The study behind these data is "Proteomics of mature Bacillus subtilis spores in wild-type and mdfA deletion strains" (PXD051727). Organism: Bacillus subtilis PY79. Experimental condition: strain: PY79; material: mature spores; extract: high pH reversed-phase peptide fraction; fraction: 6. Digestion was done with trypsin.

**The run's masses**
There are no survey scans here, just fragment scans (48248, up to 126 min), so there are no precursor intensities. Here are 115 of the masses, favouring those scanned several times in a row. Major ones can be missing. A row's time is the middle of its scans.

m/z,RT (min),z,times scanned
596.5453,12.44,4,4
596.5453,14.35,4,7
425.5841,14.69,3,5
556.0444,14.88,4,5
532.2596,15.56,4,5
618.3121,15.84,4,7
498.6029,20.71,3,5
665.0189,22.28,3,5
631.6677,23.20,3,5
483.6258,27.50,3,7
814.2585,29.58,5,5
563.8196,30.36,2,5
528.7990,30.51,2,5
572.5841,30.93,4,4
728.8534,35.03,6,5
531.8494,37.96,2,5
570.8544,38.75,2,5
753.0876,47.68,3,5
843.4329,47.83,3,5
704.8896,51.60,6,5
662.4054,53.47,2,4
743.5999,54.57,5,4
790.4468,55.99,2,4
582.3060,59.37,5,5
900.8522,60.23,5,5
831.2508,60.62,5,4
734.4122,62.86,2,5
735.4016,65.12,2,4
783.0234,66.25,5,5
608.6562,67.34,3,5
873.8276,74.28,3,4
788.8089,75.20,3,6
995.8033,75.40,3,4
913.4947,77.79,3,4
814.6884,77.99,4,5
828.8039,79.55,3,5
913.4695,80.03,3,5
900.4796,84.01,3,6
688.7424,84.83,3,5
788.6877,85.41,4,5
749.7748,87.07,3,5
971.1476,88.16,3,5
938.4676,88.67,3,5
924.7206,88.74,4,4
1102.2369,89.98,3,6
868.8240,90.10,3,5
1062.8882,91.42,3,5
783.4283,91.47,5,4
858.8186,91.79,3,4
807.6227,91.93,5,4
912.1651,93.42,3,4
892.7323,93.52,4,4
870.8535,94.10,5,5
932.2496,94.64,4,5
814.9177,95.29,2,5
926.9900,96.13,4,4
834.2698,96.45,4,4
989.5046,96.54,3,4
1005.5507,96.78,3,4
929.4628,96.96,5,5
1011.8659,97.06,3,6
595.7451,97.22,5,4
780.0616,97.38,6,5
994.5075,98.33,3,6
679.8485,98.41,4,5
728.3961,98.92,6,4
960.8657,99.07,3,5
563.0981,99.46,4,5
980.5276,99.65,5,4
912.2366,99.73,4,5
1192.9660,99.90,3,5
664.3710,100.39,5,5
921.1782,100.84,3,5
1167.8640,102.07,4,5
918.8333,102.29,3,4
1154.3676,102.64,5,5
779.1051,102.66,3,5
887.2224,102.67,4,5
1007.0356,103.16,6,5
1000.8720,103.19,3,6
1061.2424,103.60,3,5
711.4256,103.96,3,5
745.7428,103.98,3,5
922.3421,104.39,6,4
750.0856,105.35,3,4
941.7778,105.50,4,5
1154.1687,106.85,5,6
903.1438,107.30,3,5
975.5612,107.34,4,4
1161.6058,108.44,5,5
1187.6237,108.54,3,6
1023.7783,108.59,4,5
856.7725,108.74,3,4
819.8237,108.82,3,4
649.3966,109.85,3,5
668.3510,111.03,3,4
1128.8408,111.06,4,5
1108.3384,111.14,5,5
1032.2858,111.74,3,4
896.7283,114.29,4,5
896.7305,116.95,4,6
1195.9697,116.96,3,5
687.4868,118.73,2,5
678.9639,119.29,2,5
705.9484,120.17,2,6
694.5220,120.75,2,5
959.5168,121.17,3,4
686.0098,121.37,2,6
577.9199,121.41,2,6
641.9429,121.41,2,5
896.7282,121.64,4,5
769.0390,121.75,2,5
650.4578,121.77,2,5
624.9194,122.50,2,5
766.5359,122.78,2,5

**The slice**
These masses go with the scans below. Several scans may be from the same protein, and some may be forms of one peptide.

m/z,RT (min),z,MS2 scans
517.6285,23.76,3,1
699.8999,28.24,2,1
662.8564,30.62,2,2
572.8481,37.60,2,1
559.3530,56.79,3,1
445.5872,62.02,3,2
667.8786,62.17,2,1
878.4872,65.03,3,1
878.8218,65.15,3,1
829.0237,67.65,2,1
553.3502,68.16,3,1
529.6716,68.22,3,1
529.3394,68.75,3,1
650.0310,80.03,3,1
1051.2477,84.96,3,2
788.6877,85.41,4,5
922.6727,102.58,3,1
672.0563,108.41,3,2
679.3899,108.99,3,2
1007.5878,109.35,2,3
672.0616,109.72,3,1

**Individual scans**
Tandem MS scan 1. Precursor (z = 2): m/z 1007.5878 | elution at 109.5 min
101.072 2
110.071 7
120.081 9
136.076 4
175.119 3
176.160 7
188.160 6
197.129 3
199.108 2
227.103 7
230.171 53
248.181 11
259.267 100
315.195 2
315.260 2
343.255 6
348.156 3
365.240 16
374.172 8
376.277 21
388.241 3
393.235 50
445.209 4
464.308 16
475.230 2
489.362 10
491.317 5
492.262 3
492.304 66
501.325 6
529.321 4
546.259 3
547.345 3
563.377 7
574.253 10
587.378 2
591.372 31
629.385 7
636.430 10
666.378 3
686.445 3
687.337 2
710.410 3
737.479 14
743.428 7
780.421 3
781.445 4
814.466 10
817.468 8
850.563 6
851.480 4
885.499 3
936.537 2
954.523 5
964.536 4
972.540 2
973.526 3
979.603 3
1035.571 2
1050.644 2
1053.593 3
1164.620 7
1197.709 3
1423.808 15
Candidates: {"[TMT6plex]-YVVPEFAEITFLK[TMT6plex]": "very high, 99%"}
Source protein: Phenolic acid decarboxylase PadC (padC, O07006)
Interpreted peaks:
120.08  immonium F
136.08  immonium Y
197.13  int. VP
199.11  int. PE-CO
227.10  int. PE
230.17  intact tag
348.16  int. EFA
365.24  a1
374.17  int. PEF
376.28  y1
393.24  b1
445.21  int. PEFA
464.31  a2
489.36  y2
492.30  b2
563.38  a3
574.25  int. PEFAE
591.37  b3
636.43  y3
687.34  int. PEFAEI
737.48  y4
817.47  b5
850.56  y5
936.54  a6
964.54  b6
979.60  y6
1035.57  b7
1050.64  y7
1164.62  b8
1197.71  y8
1423.81  y10

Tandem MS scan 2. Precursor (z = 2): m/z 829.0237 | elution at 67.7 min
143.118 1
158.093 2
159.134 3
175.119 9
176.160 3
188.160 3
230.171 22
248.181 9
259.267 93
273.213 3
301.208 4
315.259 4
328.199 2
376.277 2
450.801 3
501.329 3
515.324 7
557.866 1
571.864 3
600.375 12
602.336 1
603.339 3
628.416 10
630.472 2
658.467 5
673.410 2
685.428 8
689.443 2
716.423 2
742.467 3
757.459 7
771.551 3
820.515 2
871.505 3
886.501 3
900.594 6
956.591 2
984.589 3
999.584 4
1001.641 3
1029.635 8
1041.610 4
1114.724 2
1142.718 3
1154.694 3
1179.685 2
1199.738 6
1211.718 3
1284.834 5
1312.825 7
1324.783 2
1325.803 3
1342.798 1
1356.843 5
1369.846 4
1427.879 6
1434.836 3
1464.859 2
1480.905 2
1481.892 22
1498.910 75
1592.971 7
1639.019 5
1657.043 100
Candidates: {"[TMT6plex]-AK[TMT6plex]LEELGLGLR": "very high, 99%"}
Source protein: DNA-directed RNA polymerase subunit alpha (rpoA, P20429)
Interpreted peaks:
158.09  y1-NH3
175.12  y1
230.17  intact tag
273.21  a1
301.21  b1
328.20  y3-NH3
571.86  b6++
600.38  b7++
628.42  y6
630.47  a2
658.47  b2
685.43  b9++
757.46  y7
771.55  b3
820.52  parent-NH3++
886.50  y8
900.59  b4
999.58  y9
1001.64  a5
1029.64  b5
1114.72  a6
1142.72  b6
1199.74  b7
1284.83  a8
1312.83  b8
1356.84  y10
1369.85  b9
1657.04  parent

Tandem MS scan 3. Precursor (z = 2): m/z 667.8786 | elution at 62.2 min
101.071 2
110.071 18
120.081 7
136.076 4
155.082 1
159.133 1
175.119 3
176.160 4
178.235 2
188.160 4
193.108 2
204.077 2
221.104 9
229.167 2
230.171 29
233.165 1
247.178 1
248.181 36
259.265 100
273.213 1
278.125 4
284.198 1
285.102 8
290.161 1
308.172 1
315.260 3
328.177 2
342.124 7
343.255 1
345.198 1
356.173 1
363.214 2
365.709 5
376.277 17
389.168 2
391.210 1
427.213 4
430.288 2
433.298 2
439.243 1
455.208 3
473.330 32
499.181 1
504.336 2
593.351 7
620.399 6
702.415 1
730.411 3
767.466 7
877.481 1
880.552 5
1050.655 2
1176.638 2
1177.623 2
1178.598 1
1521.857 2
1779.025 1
Candidates: {"M[Oxidation]HGIIFFPK[TMT6plex]": "very high, 99%"}
Source protein: Phenolic acid decarboxylase PadC (padC, O07006)
Interpreted peaks:
110.07  immonium H
120.08  immonium F
221.10  b2-CH4SO
230.17  intact tag
278.13  b3-CH4SO
284.20  int. GII
285.10  b2
308.17  int. HGI
342.12  b3
376.28  y1
391.21  b4-CH4SO
427.21  a4
455.21  b4
473.33  y2
620.40  y3
767.47  y4
880.55  y5
1050.66  y7

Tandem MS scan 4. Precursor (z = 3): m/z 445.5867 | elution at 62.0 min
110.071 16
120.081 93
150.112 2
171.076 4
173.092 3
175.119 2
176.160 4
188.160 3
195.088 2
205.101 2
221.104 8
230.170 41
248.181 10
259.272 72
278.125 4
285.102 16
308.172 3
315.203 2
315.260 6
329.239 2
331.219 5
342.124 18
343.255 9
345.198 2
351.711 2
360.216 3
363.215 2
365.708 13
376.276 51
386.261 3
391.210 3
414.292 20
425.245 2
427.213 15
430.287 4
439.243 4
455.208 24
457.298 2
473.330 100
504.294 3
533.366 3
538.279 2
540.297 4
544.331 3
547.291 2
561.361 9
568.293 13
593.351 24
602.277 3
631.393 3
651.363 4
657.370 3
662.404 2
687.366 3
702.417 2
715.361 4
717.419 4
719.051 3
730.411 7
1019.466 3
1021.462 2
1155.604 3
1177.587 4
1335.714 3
The same neutral mass as scan 3, at another charge and at about the same time. Shared peaks include that scan's b2, b3, b4, y1 and y2.
Candidates: {"M[Oxidation]HGIIFFPK[TMT6plex]": "high, 95%"}
Source protein: Phenolic acid decarboxylase PadC (padC, O07006)
Interpreted peaks:
110.07  immonium H
120.08  immonium F
195.09  int. HG
221.10  b2-CH4SO
230.17  intact tag
278.13  b3-CH4SO
285.10  b2
308.17  int. HGI
342.12  b3
376.28  y1
391.21  b4-CH4SO
427.21  a4
455.21  b4
473.33  y2
504.29  b5-CH4SO
540.30  a5
568.29  b5
651.36  b6-CH4SO
687.37  a6
715.36  b6

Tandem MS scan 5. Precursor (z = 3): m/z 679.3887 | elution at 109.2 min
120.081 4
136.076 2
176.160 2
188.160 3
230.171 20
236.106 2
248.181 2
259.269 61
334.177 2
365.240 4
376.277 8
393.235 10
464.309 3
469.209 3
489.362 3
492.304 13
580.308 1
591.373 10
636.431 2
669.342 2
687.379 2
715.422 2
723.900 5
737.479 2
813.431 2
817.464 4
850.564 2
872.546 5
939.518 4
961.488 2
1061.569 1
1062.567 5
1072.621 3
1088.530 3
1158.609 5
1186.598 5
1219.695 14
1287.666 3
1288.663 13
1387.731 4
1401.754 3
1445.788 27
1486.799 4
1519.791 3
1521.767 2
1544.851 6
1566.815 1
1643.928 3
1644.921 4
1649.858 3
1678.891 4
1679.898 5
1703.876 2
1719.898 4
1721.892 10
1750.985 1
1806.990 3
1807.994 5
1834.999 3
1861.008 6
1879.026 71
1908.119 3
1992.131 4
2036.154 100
Compared with scan 1, the neutral mass is about 21.98 Da heavier. Shared peaks include scan 1's b2, b3, b5, y1, y2, y3, y4 and y5. Moved by the same mass: scan 1's b8 to 1186.60, y7 to 1072.62, y8 to 1219.70, y10 to 1445.79.
Candidates: {"[TMT6plex]-YVVPEFAEITFLK[TMT6plex], carrying a sodium ion in place of a proton (+21.982 Da) at an undetermined site": "high, 90%"}
Source protein: Phenolic acid decarboxylase PadC (padC, O07006)
Interpreted peaks:
120.08  immonium F
136.08  immonium Y
230.17  intact tag
365.24  a1
376.28  y1
393.24  b1
464.31  a2
489.36  y2
492.30  b2
591.37  b3
636.43  y3
737.48  y4
817.46  b5
850.56  y5
1072.62  y7
1158.61  a8
1186.60  b8
1219.70  y8
1445.79  y10
1544.85  y11
1643.93  y12
1644.92  y12 13C
2036.15  parent

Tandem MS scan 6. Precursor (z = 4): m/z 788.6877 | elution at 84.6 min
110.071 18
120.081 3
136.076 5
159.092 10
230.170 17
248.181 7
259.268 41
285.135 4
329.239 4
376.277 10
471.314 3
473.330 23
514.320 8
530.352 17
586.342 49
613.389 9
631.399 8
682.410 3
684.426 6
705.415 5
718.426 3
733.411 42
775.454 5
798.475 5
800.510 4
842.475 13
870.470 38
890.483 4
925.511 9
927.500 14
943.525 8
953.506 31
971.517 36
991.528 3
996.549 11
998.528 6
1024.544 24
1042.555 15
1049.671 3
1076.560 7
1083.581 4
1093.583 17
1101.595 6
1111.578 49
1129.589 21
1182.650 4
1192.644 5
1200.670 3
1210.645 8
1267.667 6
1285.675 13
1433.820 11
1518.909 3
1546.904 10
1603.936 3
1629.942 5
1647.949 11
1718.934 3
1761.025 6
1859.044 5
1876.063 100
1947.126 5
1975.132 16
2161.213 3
Candidates: {"[TMT6plex]-VGQVANYDK[TMT6plex]LTLDVWTDGSTGPK[TMT6plex]": "very high, 99%"}
Source protein: DNA-directed RNA polymerase subunit alpha (rpoA, P20429)
Interpreted peaks:
136.08  immonium Y
159.09  immonium W
230.17  intact tag
329.24  b1
376.28  y1
473.33  y2
514.32  b3
530.35  y3
613.39  b4
631.40  y4
684.43  b5
718.43  y5
775.45  y6
798.48  b6
890.48  y7
943.53  b7-H2O
991.53  y8
1076.56  b8
1433.82  b9
1518.91  a10
1546.90  b10
1629.94  b11-H2O
1647.95  b11
1718.93  y14
1761.03  b12
1859.04  b13-NH3
1876.06  b13
1947.13  a14
1975.13  b14
2161.21  b15

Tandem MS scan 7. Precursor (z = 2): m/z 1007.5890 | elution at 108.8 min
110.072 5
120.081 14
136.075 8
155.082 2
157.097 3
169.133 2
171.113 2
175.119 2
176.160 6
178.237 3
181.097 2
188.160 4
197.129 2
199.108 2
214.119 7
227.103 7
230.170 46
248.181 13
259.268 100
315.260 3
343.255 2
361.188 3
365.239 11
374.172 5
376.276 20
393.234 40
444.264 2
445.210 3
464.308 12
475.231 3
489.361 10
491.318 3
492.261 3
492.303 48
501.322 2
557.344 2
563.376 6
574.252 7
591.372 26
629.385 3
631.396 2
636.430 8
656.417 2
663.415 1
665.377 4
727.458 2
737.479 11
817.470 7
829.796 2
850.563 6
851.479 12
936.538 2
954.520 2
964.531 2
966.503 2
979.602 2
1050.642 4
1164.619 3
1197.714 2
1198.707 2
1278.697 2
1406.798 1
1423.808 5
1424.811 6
Same precursor as scan 1. Shared peaks include scan 1's y2, y3, y4, y5, y6, y7, y8 and y10.
Candidates: {"[TMT6plex]-YVVPEFAEITFLK[TMT6plex]": "very high, 99%"}
Source protein: Phenolic acid decarboxylase PadC (padC, O07006)
Interpreted peaks:
120.08  immonium F
136.08  immonium Y
169.13  int. VP-CO
197.13  int. VP
199.11  int. PE-CO
227.10  int. PE
230.17  intact tag
365.24  a1
374.17  int. PEF
376.28  y1
393.23  b1
445.21  int. PEFA
464.31  a2
489.36  y2
492.30  b2
563.38  a3
574.25  int. PEFAE
591.37  b3
636.43  y3
737.48  y4
817.47  b5
850.56  y5
936.54  a6
964.53  b6
979.60  y6
1050.64  y7
1164.62  b8
1197.71  y8
1423.81  y10
1424.81  y10 13C

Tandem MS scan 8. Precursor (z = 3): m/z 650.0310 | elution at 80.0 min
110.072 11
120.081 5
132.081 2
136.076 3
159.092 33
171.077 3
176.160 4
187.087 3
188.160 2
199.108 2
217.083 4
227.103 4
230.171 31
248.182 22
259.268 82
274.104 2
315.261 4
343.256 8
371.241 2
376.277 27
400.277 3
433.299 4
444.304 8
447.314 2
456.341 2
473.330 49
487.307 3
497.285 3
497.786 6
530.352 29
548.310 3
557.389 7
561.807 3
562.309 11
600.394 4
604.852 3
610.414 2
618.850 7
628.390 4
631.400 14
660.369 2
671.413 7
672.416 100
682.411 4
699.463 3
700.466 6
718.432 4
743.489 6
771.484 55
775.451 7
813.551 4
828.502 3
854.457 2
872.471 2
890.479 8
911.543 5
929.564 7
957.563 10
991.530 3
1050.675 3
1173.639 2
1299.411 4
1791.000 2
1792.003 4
Compared with scan 6, the neutral mass is about 1203.65 Da lighter. Recurring here: scan 6's y1, y2, y3, y4, y5, y6, y7 and y8. Shifted by that mass: that scan's b10 to 343.26 (b1 here), b11 to 444.30 (b2 here), b12 to 557.39 (b3 here), b13 to 672.42 (b4 here), b14 to 771.48 (b5 here).
Candidates: {"[TMT6plex]-LTLDVWTDGSTGPK[TMT6plex]": "very high, 99%"}
Source protein: DNA-directed RNA polymerase subunit alpha (rpoA, P20429)
Interpreted peaks:
159.09  immonium W
217.08  int. TD
230.17  intact tag
274.10  int. TDG
315.26  a1
343.26  b1
376.28  y1
444.30  b2
473.33  y2
530.35  y3
557.39  b3
631.40  y4
672.42  b4
718.43  y5
743.49  a5
771.48  b5
775.45  y6
872.47  y7-H2O
890.48  y7
929.56  a6
957.56  b6
991.53  y8
1173.64  b8

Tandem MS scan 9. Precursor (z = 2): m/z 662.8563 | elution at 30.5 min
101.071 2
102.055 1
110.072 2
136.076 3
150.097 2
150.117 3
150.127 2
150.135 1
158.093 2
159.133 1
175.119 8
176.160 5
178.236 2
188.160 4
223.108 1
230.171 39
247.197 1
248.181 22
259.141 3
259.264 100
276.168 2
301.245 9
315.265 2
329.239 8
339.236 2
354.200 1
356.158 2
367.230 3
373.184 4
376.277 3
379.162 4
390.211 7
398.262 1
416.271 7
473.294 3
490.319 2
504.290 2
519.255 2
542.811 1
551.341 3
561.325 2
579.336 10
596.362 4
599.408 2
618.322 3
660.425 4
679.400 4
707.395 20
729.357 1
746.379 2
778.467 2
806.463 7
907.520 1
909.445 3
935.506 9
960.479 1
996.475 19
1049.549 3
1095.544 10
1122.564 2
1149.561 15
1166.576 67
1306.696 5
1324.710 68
Candidates: {"[TMT6plex]-VSYQVENTR": "very high, 99%"}
Source protein: DNA-directed RNA polymerase subunit alpha (rpoA, P20429)
Interpreted peaks:
101.07  immonium Q
102.06  immonium E
136.08  immonium Y
158.09  y1-NH3
175.12  y1
230.17  intact tag
259.14  y2-NH3
276.17  y2
301.25  a1
329.24  b1
373.18  y3-NH3
379.16  int. SYQ
390.21  y3
398.26  b2-H2O
416.27  b2
519.26  y4
551.34  a3
561.33  b3-H2O
579.34  b3
618.32  y5
679.40  a4
707.40  b4
729.36  y6-NH3
746.38  y6
778.47  a5
806.46  b5
909.45  y7
935.51  b6
996.48  y8
1049.55  b7
1324.71  parent

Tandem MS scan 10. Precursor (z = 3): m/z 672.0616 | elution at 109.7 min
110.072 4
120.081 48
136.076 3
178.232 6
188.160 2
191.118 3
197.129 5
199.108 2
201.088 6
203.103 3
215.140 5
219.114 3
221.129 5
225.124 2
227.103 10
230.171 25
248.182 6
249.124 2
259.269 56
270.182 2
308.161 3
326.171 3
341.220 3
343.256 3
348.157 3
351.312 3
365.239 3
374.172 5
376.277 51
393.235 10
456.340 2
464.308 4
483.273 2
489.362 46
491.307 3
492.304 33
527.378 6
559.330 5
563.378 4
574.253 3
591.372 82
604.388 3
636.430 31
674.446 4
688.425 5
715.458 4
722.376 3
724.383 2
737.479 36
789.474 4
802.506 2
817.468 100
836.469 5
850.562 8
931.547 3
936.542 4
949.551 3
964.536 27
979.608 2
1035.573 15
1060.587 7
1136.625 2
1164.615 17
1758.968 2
Same neutral mass as scan 7, at another charge. Recurring here: that scan's b6, b8, y1, y2, y3, y4, y5 and y6.
Candidates: {"[TMT6plex]-YVVPEFAEITFLK[TMT6plex]": "very high, 99%"}
Source protein: Phenolic acid decarboxylase PadC (padC, O07006)
Interpreted peaks:
120.08  immonium F
136.08  immonium Y
191.12  int. FA-CO
197.13  int. VP
199.11  int. PE-CO
201.09  int. AE
215.14  int. IT
219.11  int. FA
221.13  int. TF-CO
227.10  int. PE
230.17  intact tag
249.12  int. TF
308.16  int. VPE-H2O
326.17  int. VPE
348.16  int. EFA
365.24  a1
374.17  int. PEF
376.28  y1
393.24  b1
464.31  a2
489.36  y2
492.30  b2
563.38  a3
574.25  int. PEFAE
591.37  b3
636.43  y3
688.43  b4
737.48  y4
789.47  a5
817.47  b5
850.56  y5
936.54  a6
964.54  b6
979.61  y6
1035.57  b7
1136.63  a8
1164.62  b8

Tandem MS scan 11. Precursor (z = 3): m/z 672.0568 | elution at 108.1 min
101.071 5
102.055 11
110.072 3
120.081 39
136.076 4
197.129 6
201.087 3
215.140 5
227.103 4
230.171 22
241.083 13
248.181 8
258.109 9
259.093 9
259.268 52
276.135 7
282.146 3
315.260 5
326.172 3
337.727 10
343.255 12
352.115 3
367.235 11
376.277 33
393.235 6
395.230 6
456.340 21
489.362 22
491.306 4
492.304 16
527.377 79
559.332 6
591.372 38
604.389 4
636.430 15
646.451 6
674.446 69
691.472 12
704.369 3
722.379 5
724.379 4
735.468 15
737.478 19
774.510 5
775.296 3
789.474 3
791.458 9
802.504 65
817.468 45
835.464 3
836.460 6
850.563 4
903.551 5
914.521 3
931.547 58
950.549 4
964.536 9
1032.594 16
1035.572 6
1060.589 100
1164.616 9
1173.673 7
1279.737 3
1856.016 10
Same neutral mass as scan 1, in a different charge state. Shared peaks include that scan's b6, b7, b8, y1, y2, y3, y4 and y5.
Candidates: {"[TMT6plex]-YVVPEFAEITFLK[TMT6plex]": "high, 90%"}
Source protein: Phenolic acid decarboxylase PadC (padC, O07006)
Interpreted peaks:
102.06  immonium E
120.08  immonium F
136.08  immonium Y
230.17  intact tag
326.17  int. VPE
376.28  y1
393.24  b1
489.36  y2
492.30  b2
591.37  b3
636.43  y3
737.48  y4
789.47  a5
817.47  b5
850.56  y5
964.54  b6
1035.57  b7
1164.62  b8

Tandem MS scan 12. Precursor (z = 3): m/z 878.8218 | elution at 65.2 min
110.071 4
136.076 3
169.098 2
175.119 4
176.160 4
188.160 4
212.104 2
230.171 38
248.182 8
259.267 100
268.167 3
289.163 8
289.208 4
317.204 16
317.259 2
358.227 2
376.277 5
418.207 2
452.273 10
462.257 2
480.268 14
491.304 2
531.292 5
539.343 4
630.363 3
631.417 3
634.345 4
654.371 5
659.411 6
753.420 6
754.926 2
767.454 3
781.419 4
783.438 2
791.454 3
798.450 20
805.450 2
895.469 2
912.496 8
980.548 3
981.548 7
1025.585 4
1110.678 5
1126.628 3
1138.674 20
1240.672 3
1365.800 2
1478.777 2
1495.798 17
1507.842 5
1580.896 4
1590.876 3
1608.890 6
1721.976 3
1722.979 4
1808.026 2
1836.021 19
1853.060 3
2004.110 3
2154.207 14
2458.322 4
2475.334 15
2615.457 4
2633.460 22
Candidates: {"[TMT6plex]-SYPGFK[TMT6plex]PGTNTINPAVIEGGR at M+1": "very high, 99%"}
Source protein: N-formyl-4-amino-5-aminomethyl-2-methylpyrimidine deformylase (ylmB, O31724)
Interpreted peaks:
136.08  immonium Y
169.10  int. PA
175.12  y1
212.10  int. NP
230.17  intact tag
268.17  int. PAV
289.16  y3
289.21  a1
317.20  b1
418.21  y4
452.27  a2
462.26  b2-H2O
480.27  b2
531.29  y5
630.36  y6
634.35  b4
659.41  int. PGFK[TMT6plex]
753.42  a5
781.42  b5
798.45  y8
895.47  y9-NH3
912.50  y9
1025.59  y10
1110.68  a6
1126.63  y11
1138.67  b6
1240.67  y12
1478.78  y15-NH3
1495.80  y15
1507.84  b10
1580.90  a11
1590.88  b11-H2O
1608.89  b11
1721.98  b12
1722.98  b12 13C
1808.03  a13
1836.02  b13
1853.06  y16
2004.11  b15
2154.21  y19
2633.46  parent

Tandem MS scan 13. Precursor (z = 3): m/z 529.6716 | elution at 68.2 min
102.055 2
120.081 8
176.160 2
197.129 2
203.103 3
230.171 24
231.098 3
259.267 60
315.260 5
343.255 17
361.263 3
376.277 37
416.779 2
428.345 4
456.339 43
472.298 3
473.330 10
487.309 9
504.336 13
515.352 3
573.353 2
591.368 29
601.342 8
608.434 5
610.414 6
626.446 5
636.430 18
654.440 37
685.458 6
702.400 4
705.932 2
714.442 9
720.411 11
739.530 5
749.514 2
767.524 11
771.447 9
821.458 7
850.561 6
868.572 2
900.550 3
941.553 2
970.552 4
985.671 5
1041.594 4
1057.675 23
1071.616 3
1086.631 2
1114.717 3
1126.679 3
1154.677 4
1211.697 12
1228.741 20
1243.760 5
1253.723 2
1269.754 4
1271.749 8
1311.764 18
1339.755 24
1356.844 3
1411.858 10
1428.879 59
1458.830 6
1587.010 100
Candidates: {"[TMT6plex]-LEELGLGLRK[TMT6plex] at M+1": "moderate, 80%"}
Source protein: DNA-directed RNA polymerase subunit alpha (rpoA, P20429), if the peptide is right
Interpreted peaks:
102.06  immonium E
230.17  intact tag
315.26  a1
343.26  b1
376.28  y1
472.30  b2
515.35  y2-NH3
601.34  b3
685.46  y4-NH3
771.45  b5
941.55  b7
985.67  y7
1114.72  y8
1243.76  y9

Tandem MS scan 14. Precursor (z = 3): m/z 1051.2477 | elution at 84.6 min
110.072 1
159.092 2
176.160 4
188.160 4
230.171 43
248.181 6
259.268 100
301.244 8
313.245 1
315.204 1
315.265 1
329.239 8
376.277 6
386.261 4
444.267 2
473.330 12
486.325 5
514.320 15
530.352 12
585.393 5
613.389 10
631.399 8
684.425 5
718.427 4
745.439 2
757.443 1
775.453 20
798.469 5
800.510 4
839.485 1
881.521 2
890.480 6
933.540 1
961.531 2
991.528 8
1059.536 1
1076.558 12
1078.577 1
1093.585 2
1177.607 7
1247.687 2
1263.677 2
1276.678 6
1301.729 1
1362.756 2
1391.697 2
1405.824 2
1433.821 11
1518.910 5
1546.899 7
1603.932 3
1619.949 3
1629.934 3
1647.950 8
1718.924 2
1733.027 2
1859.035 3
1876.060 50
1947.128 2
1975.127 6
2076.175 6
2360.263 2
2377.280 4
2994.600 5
The same neutral mass as scan 6, in a different charge state and at about the same time. Shared peaks include that scan's y2, y3, y4, y5, y6, y7, y8 and y14.
Candidates: {"[TMT6plex]-VGQVANYDK[TMT6plex]LTLDVWTDGSTGPK[TMT6plex]": "very high, 99%"}
Source protein: DNA-directed RNA polymerase subunit alpha (rpoA, P20429)
Interpreted peaks:
159.09  immonium W
230.17  intact tag
301.24  a1
329.24  b1
376.28  y1
386.26  b2
473.33  y2
486.33  a3
514.32  b3
530.35  y3
585.39  a4
613.39  b4
631.40  y4
684.43  b5
718.43  y5
757.44  y6-H2O
775.45  y6
798.47  b6
890.48  y7
933.54  a7
961.53  b7
991.53  y8
1059.54  b8-NH3
1076.56  b8
1177.61  y9
1276.68  y10
1391.70  y11
1405.82  a9
1433.82  b9
1518.91  a10
1546.90  b10
1619.95  a11
1629.93  b11-H2O
1647.95  b11
1718.92  y14
1859.04  b13-NH3
1876.06  b13
1947.13  a14
1975.13  b14
2076.18  y15
2360.26  b17-NH3
2377.28  b17

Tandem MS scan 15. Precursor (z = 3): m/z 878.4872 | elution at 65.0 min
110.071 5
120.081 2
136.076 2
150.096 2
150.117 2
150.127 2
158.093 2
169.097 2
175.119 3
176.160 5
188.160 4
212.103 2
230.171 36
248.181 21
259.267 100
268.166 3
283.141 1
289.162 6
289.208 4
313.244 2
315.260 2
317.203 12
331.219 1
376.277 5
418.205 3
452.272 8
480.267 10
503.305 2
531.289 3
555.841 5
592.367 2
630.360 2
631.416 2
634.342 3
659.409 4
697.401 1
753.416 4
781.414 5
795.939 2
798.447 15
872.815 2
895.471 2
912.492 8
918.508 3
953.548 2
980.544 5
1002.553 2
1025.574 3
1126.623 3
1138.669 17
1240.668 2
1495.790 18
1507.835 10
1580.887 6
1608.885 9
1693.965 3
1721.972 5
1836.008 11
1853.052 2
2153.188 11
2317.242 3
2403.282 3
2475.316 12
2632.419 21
Candidates: {"[TMT6plex]-SYPGFK[TMT6plex]PGTNTINPAVIEGGR": "very high, 99%"}
Source protein: N-formyl-4-amino-5-aminomethyl-2-methylpyrimidine deformylase (ylmB, O31724)
Interpreted peaks:
120.08  immonium F
136.08  immonium Y
158.09  y1-NH3
175.12  y1
230.17  intact tag
268.17  int. PAV
283.14  int. NPA
289.16  y3
289.21  a1
317.20  b1
418.21  y4
452.27  a2
480.27  b2
531.29  y5
630.36  y6
634.34  b4
659.41  int. PGFK[TMT6plex]
697.40  b9++
753.42  a5
781.41  b5
795.94  b11-H2O++
798.45  y8
872.82  parent-NH3+++
895.47  y9-NH3
912.49  y9
918.51  b13++
1002.55  b15++
1025.57  y10
1126.62  y11
1138.67  b6
1240.67  y12
1495.79  y15
1507.84  b10
1580.89  a11
1608.89  b11
1693.97  a12
1721.97  b12
1836.01  b13
1853.05  y16
2317.24  y20

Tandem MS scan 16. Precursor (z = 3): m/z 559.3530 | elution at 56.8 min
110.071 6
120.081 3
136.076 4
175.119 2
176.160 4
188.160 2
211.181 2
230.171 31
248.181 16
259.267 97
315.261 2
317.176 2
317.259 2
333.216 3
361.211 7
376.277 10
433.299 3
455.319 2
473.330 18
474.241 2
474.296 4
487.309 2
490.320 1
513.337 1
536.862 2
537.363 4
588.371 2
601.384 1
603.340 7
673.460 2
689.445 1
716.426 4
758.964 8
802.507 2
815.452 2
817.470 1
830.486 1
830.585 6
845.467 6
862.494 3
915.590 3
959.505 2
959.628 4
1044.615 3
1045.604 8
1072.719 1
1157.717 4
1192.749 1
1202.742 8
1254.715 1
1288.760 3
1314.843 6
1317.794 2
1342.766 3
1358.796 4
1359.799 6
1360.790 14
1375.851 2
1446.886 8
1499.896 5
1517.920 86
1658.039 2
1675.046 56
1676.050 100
Candidates: {"[TMT6plex]-MIEIEK[TMT6plex]PK[TMT6plex] at M+1": "high, 90%"}
Source protein: DNA-directed RNA polymerase subunit alpha (rpoA, P20429)
Interpreted peaks:
230.17  intact tag
333.22  a1
361.21  b1
376.28  y1
455.32  y2-H2O
473.33  y2
474.30  b2
536.86  y5++
537.36  y5++ 13C
601.38  y6++
603.34  b3
716.43  b4
817.47  a5
830.59  y3
845.47  b5
959.63  y4
1072.72  y5
1314.84  y7
1675.05  parent
1676.05  parent 13C

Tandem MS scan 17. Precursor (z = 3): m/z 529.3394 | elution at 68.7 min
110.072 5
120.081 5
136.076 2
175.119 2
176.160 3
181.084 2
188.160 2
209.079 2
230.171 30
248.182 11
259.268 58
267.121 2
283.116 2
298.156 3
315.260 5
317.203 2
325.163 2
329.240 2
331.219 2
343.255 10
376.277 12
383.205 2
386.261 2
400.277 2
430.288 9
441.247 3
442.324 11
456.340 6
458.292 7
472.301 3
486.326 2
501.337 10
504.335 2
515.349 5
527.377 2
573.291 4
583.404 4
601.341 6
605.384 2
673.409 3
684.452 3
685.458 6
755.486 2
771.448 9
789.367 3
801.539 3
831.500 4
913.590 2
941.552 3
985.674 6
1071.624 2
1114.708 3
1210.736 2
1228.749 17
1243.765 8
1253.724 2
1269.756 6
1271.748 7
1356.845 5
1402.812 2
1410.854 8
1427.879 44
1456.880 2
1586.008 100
Candidates: {"[TMT6plex]-LEELGLGLRK[TMT6plex]": "very high, 99%"}
Source protein: DNA-directed RNA polymerase subunit alpha (rpoA, P20429)
Interpreted peaks:
230.17  intact tag
315.26  a1
343.26  b1
376.28  y1
472.30  b2
515.35  y2-NH3
601.34  b3
685.46  y4-NH3
771.45  b5
941.55  b7
985.67  y7
1114.71  y8
1210.74  b9
1243.77  y9
1586.01  parent

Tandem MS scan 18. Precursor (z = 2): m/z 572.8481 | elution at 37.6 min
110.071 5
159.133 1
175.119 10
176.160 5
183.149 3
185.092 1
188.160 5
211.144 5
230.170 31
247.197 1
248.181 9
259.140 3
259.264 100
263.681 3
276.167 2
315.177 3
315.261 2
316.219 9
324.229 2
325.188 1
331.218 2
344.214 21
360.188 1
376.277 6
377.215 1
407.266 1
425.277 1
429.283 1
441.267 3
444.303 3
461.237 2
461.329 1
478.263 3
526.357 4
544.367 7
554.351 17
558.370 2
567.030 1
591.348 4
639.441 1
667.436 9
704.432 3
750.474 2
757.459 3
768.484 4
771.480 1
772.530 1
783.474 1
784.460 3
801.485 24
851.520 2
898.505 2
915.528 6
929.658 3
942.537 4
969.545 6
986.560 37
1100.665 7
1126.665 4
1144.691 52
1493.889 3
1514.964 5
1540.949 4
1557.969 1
Candidates: {"[TMT6plex]-NPLITTTR": "very high, 99%"}
Source protein: Glycerate kinase (glxK, P42100)
Interpreted peaks:
175.12  y1
230.17  intact tag
259.14  y2-NH3
276.17  y2
316.22  a1
324.23  int. PLI
344.21  b1
360.19  y3-NH3
377.22  y3
425.28  int. PLIT
441.27  b2
461.24  y4-NH3
478.26  y4
526.36  a3
554.35  b3
591.35  y5
639.44  a4
667.44  b4
704.43  y6
750.47  b5-H2O
768.48  b5
783.47  y7-H2O
784.46  y7-NH3
801.49  y7
851.52  b6-H2O
1144.69  parent

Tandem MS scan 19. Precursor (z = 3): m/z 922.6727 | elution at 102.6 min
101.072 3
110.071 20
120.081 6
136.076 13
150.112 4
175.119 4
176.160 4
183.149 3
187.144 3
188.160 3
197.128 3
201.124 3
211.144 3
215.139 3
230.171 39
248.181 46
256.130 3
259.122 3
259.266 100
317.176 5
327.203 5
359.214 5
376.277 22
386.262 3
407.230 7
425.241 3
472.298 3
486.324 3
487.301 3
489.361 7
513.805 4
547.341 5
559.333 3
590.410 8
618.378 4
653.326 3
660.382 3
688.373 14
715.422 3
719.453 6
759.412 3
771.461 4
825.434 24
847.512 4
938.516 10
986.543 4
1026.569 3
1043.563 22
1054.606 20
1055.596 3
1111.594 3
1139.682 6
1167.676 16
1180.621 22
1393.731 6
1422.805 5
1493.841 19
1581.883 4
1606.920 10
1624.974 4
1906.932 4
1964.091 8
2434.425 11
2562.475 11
Candidates: unknown

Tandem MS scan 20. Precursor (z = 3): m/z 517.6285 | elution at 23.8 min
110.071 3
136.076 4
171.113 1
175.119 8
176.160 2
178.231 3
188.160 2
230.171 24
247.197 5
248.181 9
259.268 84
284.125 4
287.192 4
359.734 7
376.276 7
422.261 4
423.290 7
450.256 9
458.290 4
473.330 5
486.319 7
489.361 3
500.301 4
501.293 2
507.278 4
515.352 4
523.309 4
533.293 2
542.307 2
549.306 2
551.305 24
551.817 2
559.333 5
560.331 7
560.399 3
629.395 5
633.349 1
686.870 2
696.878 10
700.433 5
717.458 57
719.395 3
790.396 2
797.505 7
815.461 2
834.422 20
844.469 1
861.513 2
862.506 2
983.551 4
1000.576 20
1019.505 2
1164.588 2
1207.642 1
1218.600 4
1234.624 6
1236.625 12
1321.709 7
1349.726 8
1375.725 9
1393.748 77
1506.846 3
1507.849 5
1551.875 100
Candidates: {"[TMT6plex]-GYTPADANK[TMT6plex]R": "very high, 99%"}
Source protein: DNA-directed RNA polymerase subunit alpha (rpoA, P20429)
Interpreted peaks:
136.08  immonium Y
175.12  y1
230.17  intact tag
284.13  int. PAD
287.19  b1
422.26  a2
450.26  b2
515.35  y2-NH3
523.31  a3
533.29  b3-H2O
542.31  y8-H2O++
551.31  b3
629.40  y3-NH3
700.43  y4-NH3
717.46  y4
719.40  b5
815.46  y5-NH3
834.42  b6
983.55  y7-NH3
1000.58  y7
1019.51  b8

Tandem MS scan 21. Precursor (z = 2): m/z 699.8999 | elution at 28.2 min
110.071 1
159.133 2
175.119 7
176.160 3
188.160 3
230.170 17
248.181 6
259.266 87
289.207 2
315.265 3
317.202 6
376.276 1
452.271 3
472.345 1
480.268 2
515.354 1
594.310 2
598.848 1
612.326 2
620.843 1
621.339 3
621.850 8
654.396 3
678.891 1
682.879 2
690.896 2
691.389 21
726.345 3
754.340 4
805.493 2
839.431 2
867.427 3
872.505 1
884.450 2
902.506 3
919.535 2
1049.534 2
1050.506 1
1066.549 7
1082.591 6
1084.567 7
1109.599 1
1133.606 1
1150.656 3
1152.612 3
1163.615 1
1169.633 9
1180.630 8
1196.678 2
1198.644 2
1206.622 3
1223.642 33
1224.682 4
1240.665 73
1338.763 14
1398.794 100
Candidates: {"[TMT6plex]-SYNC[Carbamidomethyl]LK[TMT6plex]R": "high, 90%"}
Source protein: DNA-directed RNA polymerase subunit alpha (rpoA, P20429)
Interpreted peaks:
175.12  y1
230.17  intact tag
289.21  a1
317.20  b1
452.27  a2
480.27  b2
515.35  y2-NH3
594.31  b3
690.90  parent-H2O++
691.39  parent-NH3++
726.35  a4
754.34  b4
805.49  y4
839.43  a5
867.43  b5
902.51  y5-NH3
919.54  y5
1082.59  y6
1224.68  b6
1398.79  parent

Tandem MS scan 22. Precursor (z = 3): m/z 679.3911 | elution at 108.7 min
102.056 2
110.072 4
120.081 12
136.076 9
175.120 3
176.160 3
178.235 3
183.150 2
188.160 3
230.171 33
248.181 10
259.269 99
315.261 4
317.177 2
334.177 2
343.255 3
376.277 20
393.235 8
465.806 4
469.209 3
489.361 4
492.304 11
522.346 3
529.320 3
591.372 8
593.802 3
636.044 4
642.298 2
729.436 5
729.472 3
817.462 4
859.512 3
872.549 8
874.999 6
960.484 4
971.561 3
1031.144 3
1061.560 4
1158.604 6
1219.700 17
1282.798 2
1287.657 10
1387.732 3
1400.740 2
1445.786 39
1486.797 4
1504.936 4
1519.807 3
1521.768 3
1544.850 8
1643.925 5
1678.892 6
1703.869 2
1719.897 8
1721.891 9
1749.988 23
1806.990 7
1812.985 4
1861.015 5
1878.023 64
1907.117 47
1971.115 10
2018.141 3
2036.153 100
The same precursor as scan 5. The peaks in common include that scan's b3, b5, y1, y2, y8, y10, y11 and y12.
Candidates: {"[TMT6plex]-YVVPEFAEITFLK[TMT6plex] with a sodium ion in place of a proton (+21.982 Da); the site is not settled": "high, 90%"}
Source protein: Phenolic acid decarboxylase PadC (padC, O07006)
Interpreted peaks:
102.06  immonium E
120.08  immonium F
136.08  immonium Y
230.17  intact tag
376.28  y1
393.24  b1
489.36  y2
492.30  b2
591.37  b3
817.46  b5
1219.70  y8
1400.74  b10
1445.79  y10
1544.85  y11
1643.93  y12
2036.15  parent

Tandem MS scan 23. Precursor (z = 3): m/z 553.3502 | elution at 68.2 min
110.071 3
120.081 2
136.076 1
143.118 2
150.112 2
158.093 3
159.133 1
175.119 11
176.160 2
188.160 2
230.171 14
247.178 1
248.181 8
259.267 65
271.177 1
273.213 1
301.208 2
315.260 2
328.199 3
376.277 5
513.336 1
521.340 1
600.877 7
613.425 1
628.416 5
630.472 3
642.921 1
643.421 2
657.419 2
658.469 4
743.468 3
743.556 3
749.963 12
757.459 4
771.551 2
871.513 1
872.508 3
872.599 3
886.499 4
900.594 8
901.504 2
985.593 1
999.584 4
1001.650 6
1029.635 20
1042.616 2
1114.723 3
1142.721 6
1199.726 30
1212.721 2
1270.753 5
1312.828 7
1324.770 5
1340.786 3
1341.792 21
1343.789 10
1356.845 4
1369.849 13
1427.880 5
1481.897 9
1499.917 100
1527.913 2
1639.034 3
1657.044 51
Candidates: {"[TMT6plex]-AK[TMT6plex]LEELGLGLR at M+1": "very high, 99%"}
Source protein: DNA-directed RNA polymerase subunit alpha (rpoA, P20429)
Interpreted peaks:
158.09  y1-NH3
175.12  y1
230.17  intact tag
271.18  y2-NH3
273.21  a1
301.21  b1
328.20  y3-NH3
628.42  y6
630.47  a2
658.47  b2
743.56  a3
757.46  y7
771.55  b3
872.60  a4
886.50  y8
900.59  b4
999.58  y9
1029.64  b5
1114.72  a6
1142.72  b6
1312.83  b8
1356.85  y10
1369.85  b9
1657.04  parent

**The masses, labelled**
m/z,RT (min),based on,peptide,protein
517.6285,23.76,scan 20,[TMT6plex]-GYTPADANK[TMT6plex]R,rpoA
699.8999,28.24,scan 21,[TMT6plex]-SYNC[Carbamidomethyl]LK[TMT6plex]R,rpoA
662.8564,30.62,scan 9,[TMT6plex]-VSYQVENTR,rpoA
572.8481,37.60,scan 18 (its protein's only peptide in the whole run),[TMT6plex]-NPLITTTR,glxK (rests on one peptide)
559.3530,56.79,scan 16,[TMT6plex]-MIEIEK[TMT6plex]PK[TMT6plex] at M+1,rpoA
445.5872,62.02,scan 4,M[Oxidation]HGIIFFPK[TMT6plex],padC
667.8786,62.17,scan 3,M[Oxidation]HGIIFFPK[TMT6plex],padC
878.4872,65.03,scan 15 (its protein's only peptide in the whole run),[TMT6plex]-SYPGFK[TMT6plex]PGTNTINPAVIEGGR,ylmB (rests on one peptide)
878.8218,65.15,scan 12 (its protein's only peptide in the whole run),[TMT6plex]-SYPGFK[TMT6plex]PGTNTINPAVIEGGR at M+1,ylmB (rests on one peptide)
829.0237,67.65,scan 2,[TMT6plex]-AK[TMT6plex]LEELGLGLR,rpoA
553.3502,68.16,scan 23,[TMT6plex]-AK[TMT6plex]LEELGLGLR at M+1,rpoA
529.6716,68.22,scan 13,[TMT6plex]-LEELGLGLRK[TMT6plex] at M+1 (uncertain),"rpoA, if the peptide is right"
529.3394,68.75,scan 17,[TMT6plex]-LEELGLGLRK[TMT6plex],rpoA
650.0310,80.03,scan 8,[TMT6plex]-LTLDVWTDGSTGPK[TMT6plex],rpoA
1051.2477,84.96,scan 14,[TMT6plex]-VGQVANYDK[TMT6plex]LTLDVWTDGSTGPK[TMT6plex],rpoA
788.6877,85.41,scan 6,[TMT6plex]-VGQVANYDK[TMT6plex]LTLDVWTDGSTGPK[TMT6plex],rpoA
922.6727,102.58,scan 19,not assigned,-
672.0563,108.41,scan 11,[TMT6plex]-YVVPEFAEITFLK[TMT6plex],padC
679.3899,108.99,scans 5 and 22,"[TMT6plex]-YVVPEFAEITFLK[TMT6plex], carrying a sodium ion in place of a proton (+21.982 Da) at an undetermined site",padC
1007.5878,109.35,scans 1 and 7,[TMT6plex]-YVVPEFAEITFLK[TMT6plex],padC
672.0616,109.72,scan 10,[TMT6plex]-YVVPEFAEITFLK[TMT6plex],padC

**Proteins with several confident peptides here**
- Scans 1, 3, 4, 5, 7, 10, 11 and 22: 2 peptides of Phenolic acid decarboxylase PadC (padC, O07006). These scans cover residues 81-89 and 122-134 of its 161 residues.
- Scans 2, 6, 8, 9, 14, 16, 17, 20, 21 and 23: 8 peptides of DNA-directed RNA polymerase subunit alpha (rpoA, P20429). These scans cover residues 1-8, 147-156, 176-207, 262-268 and 301-312 of its 314 residues. Scan 13 may belong here too.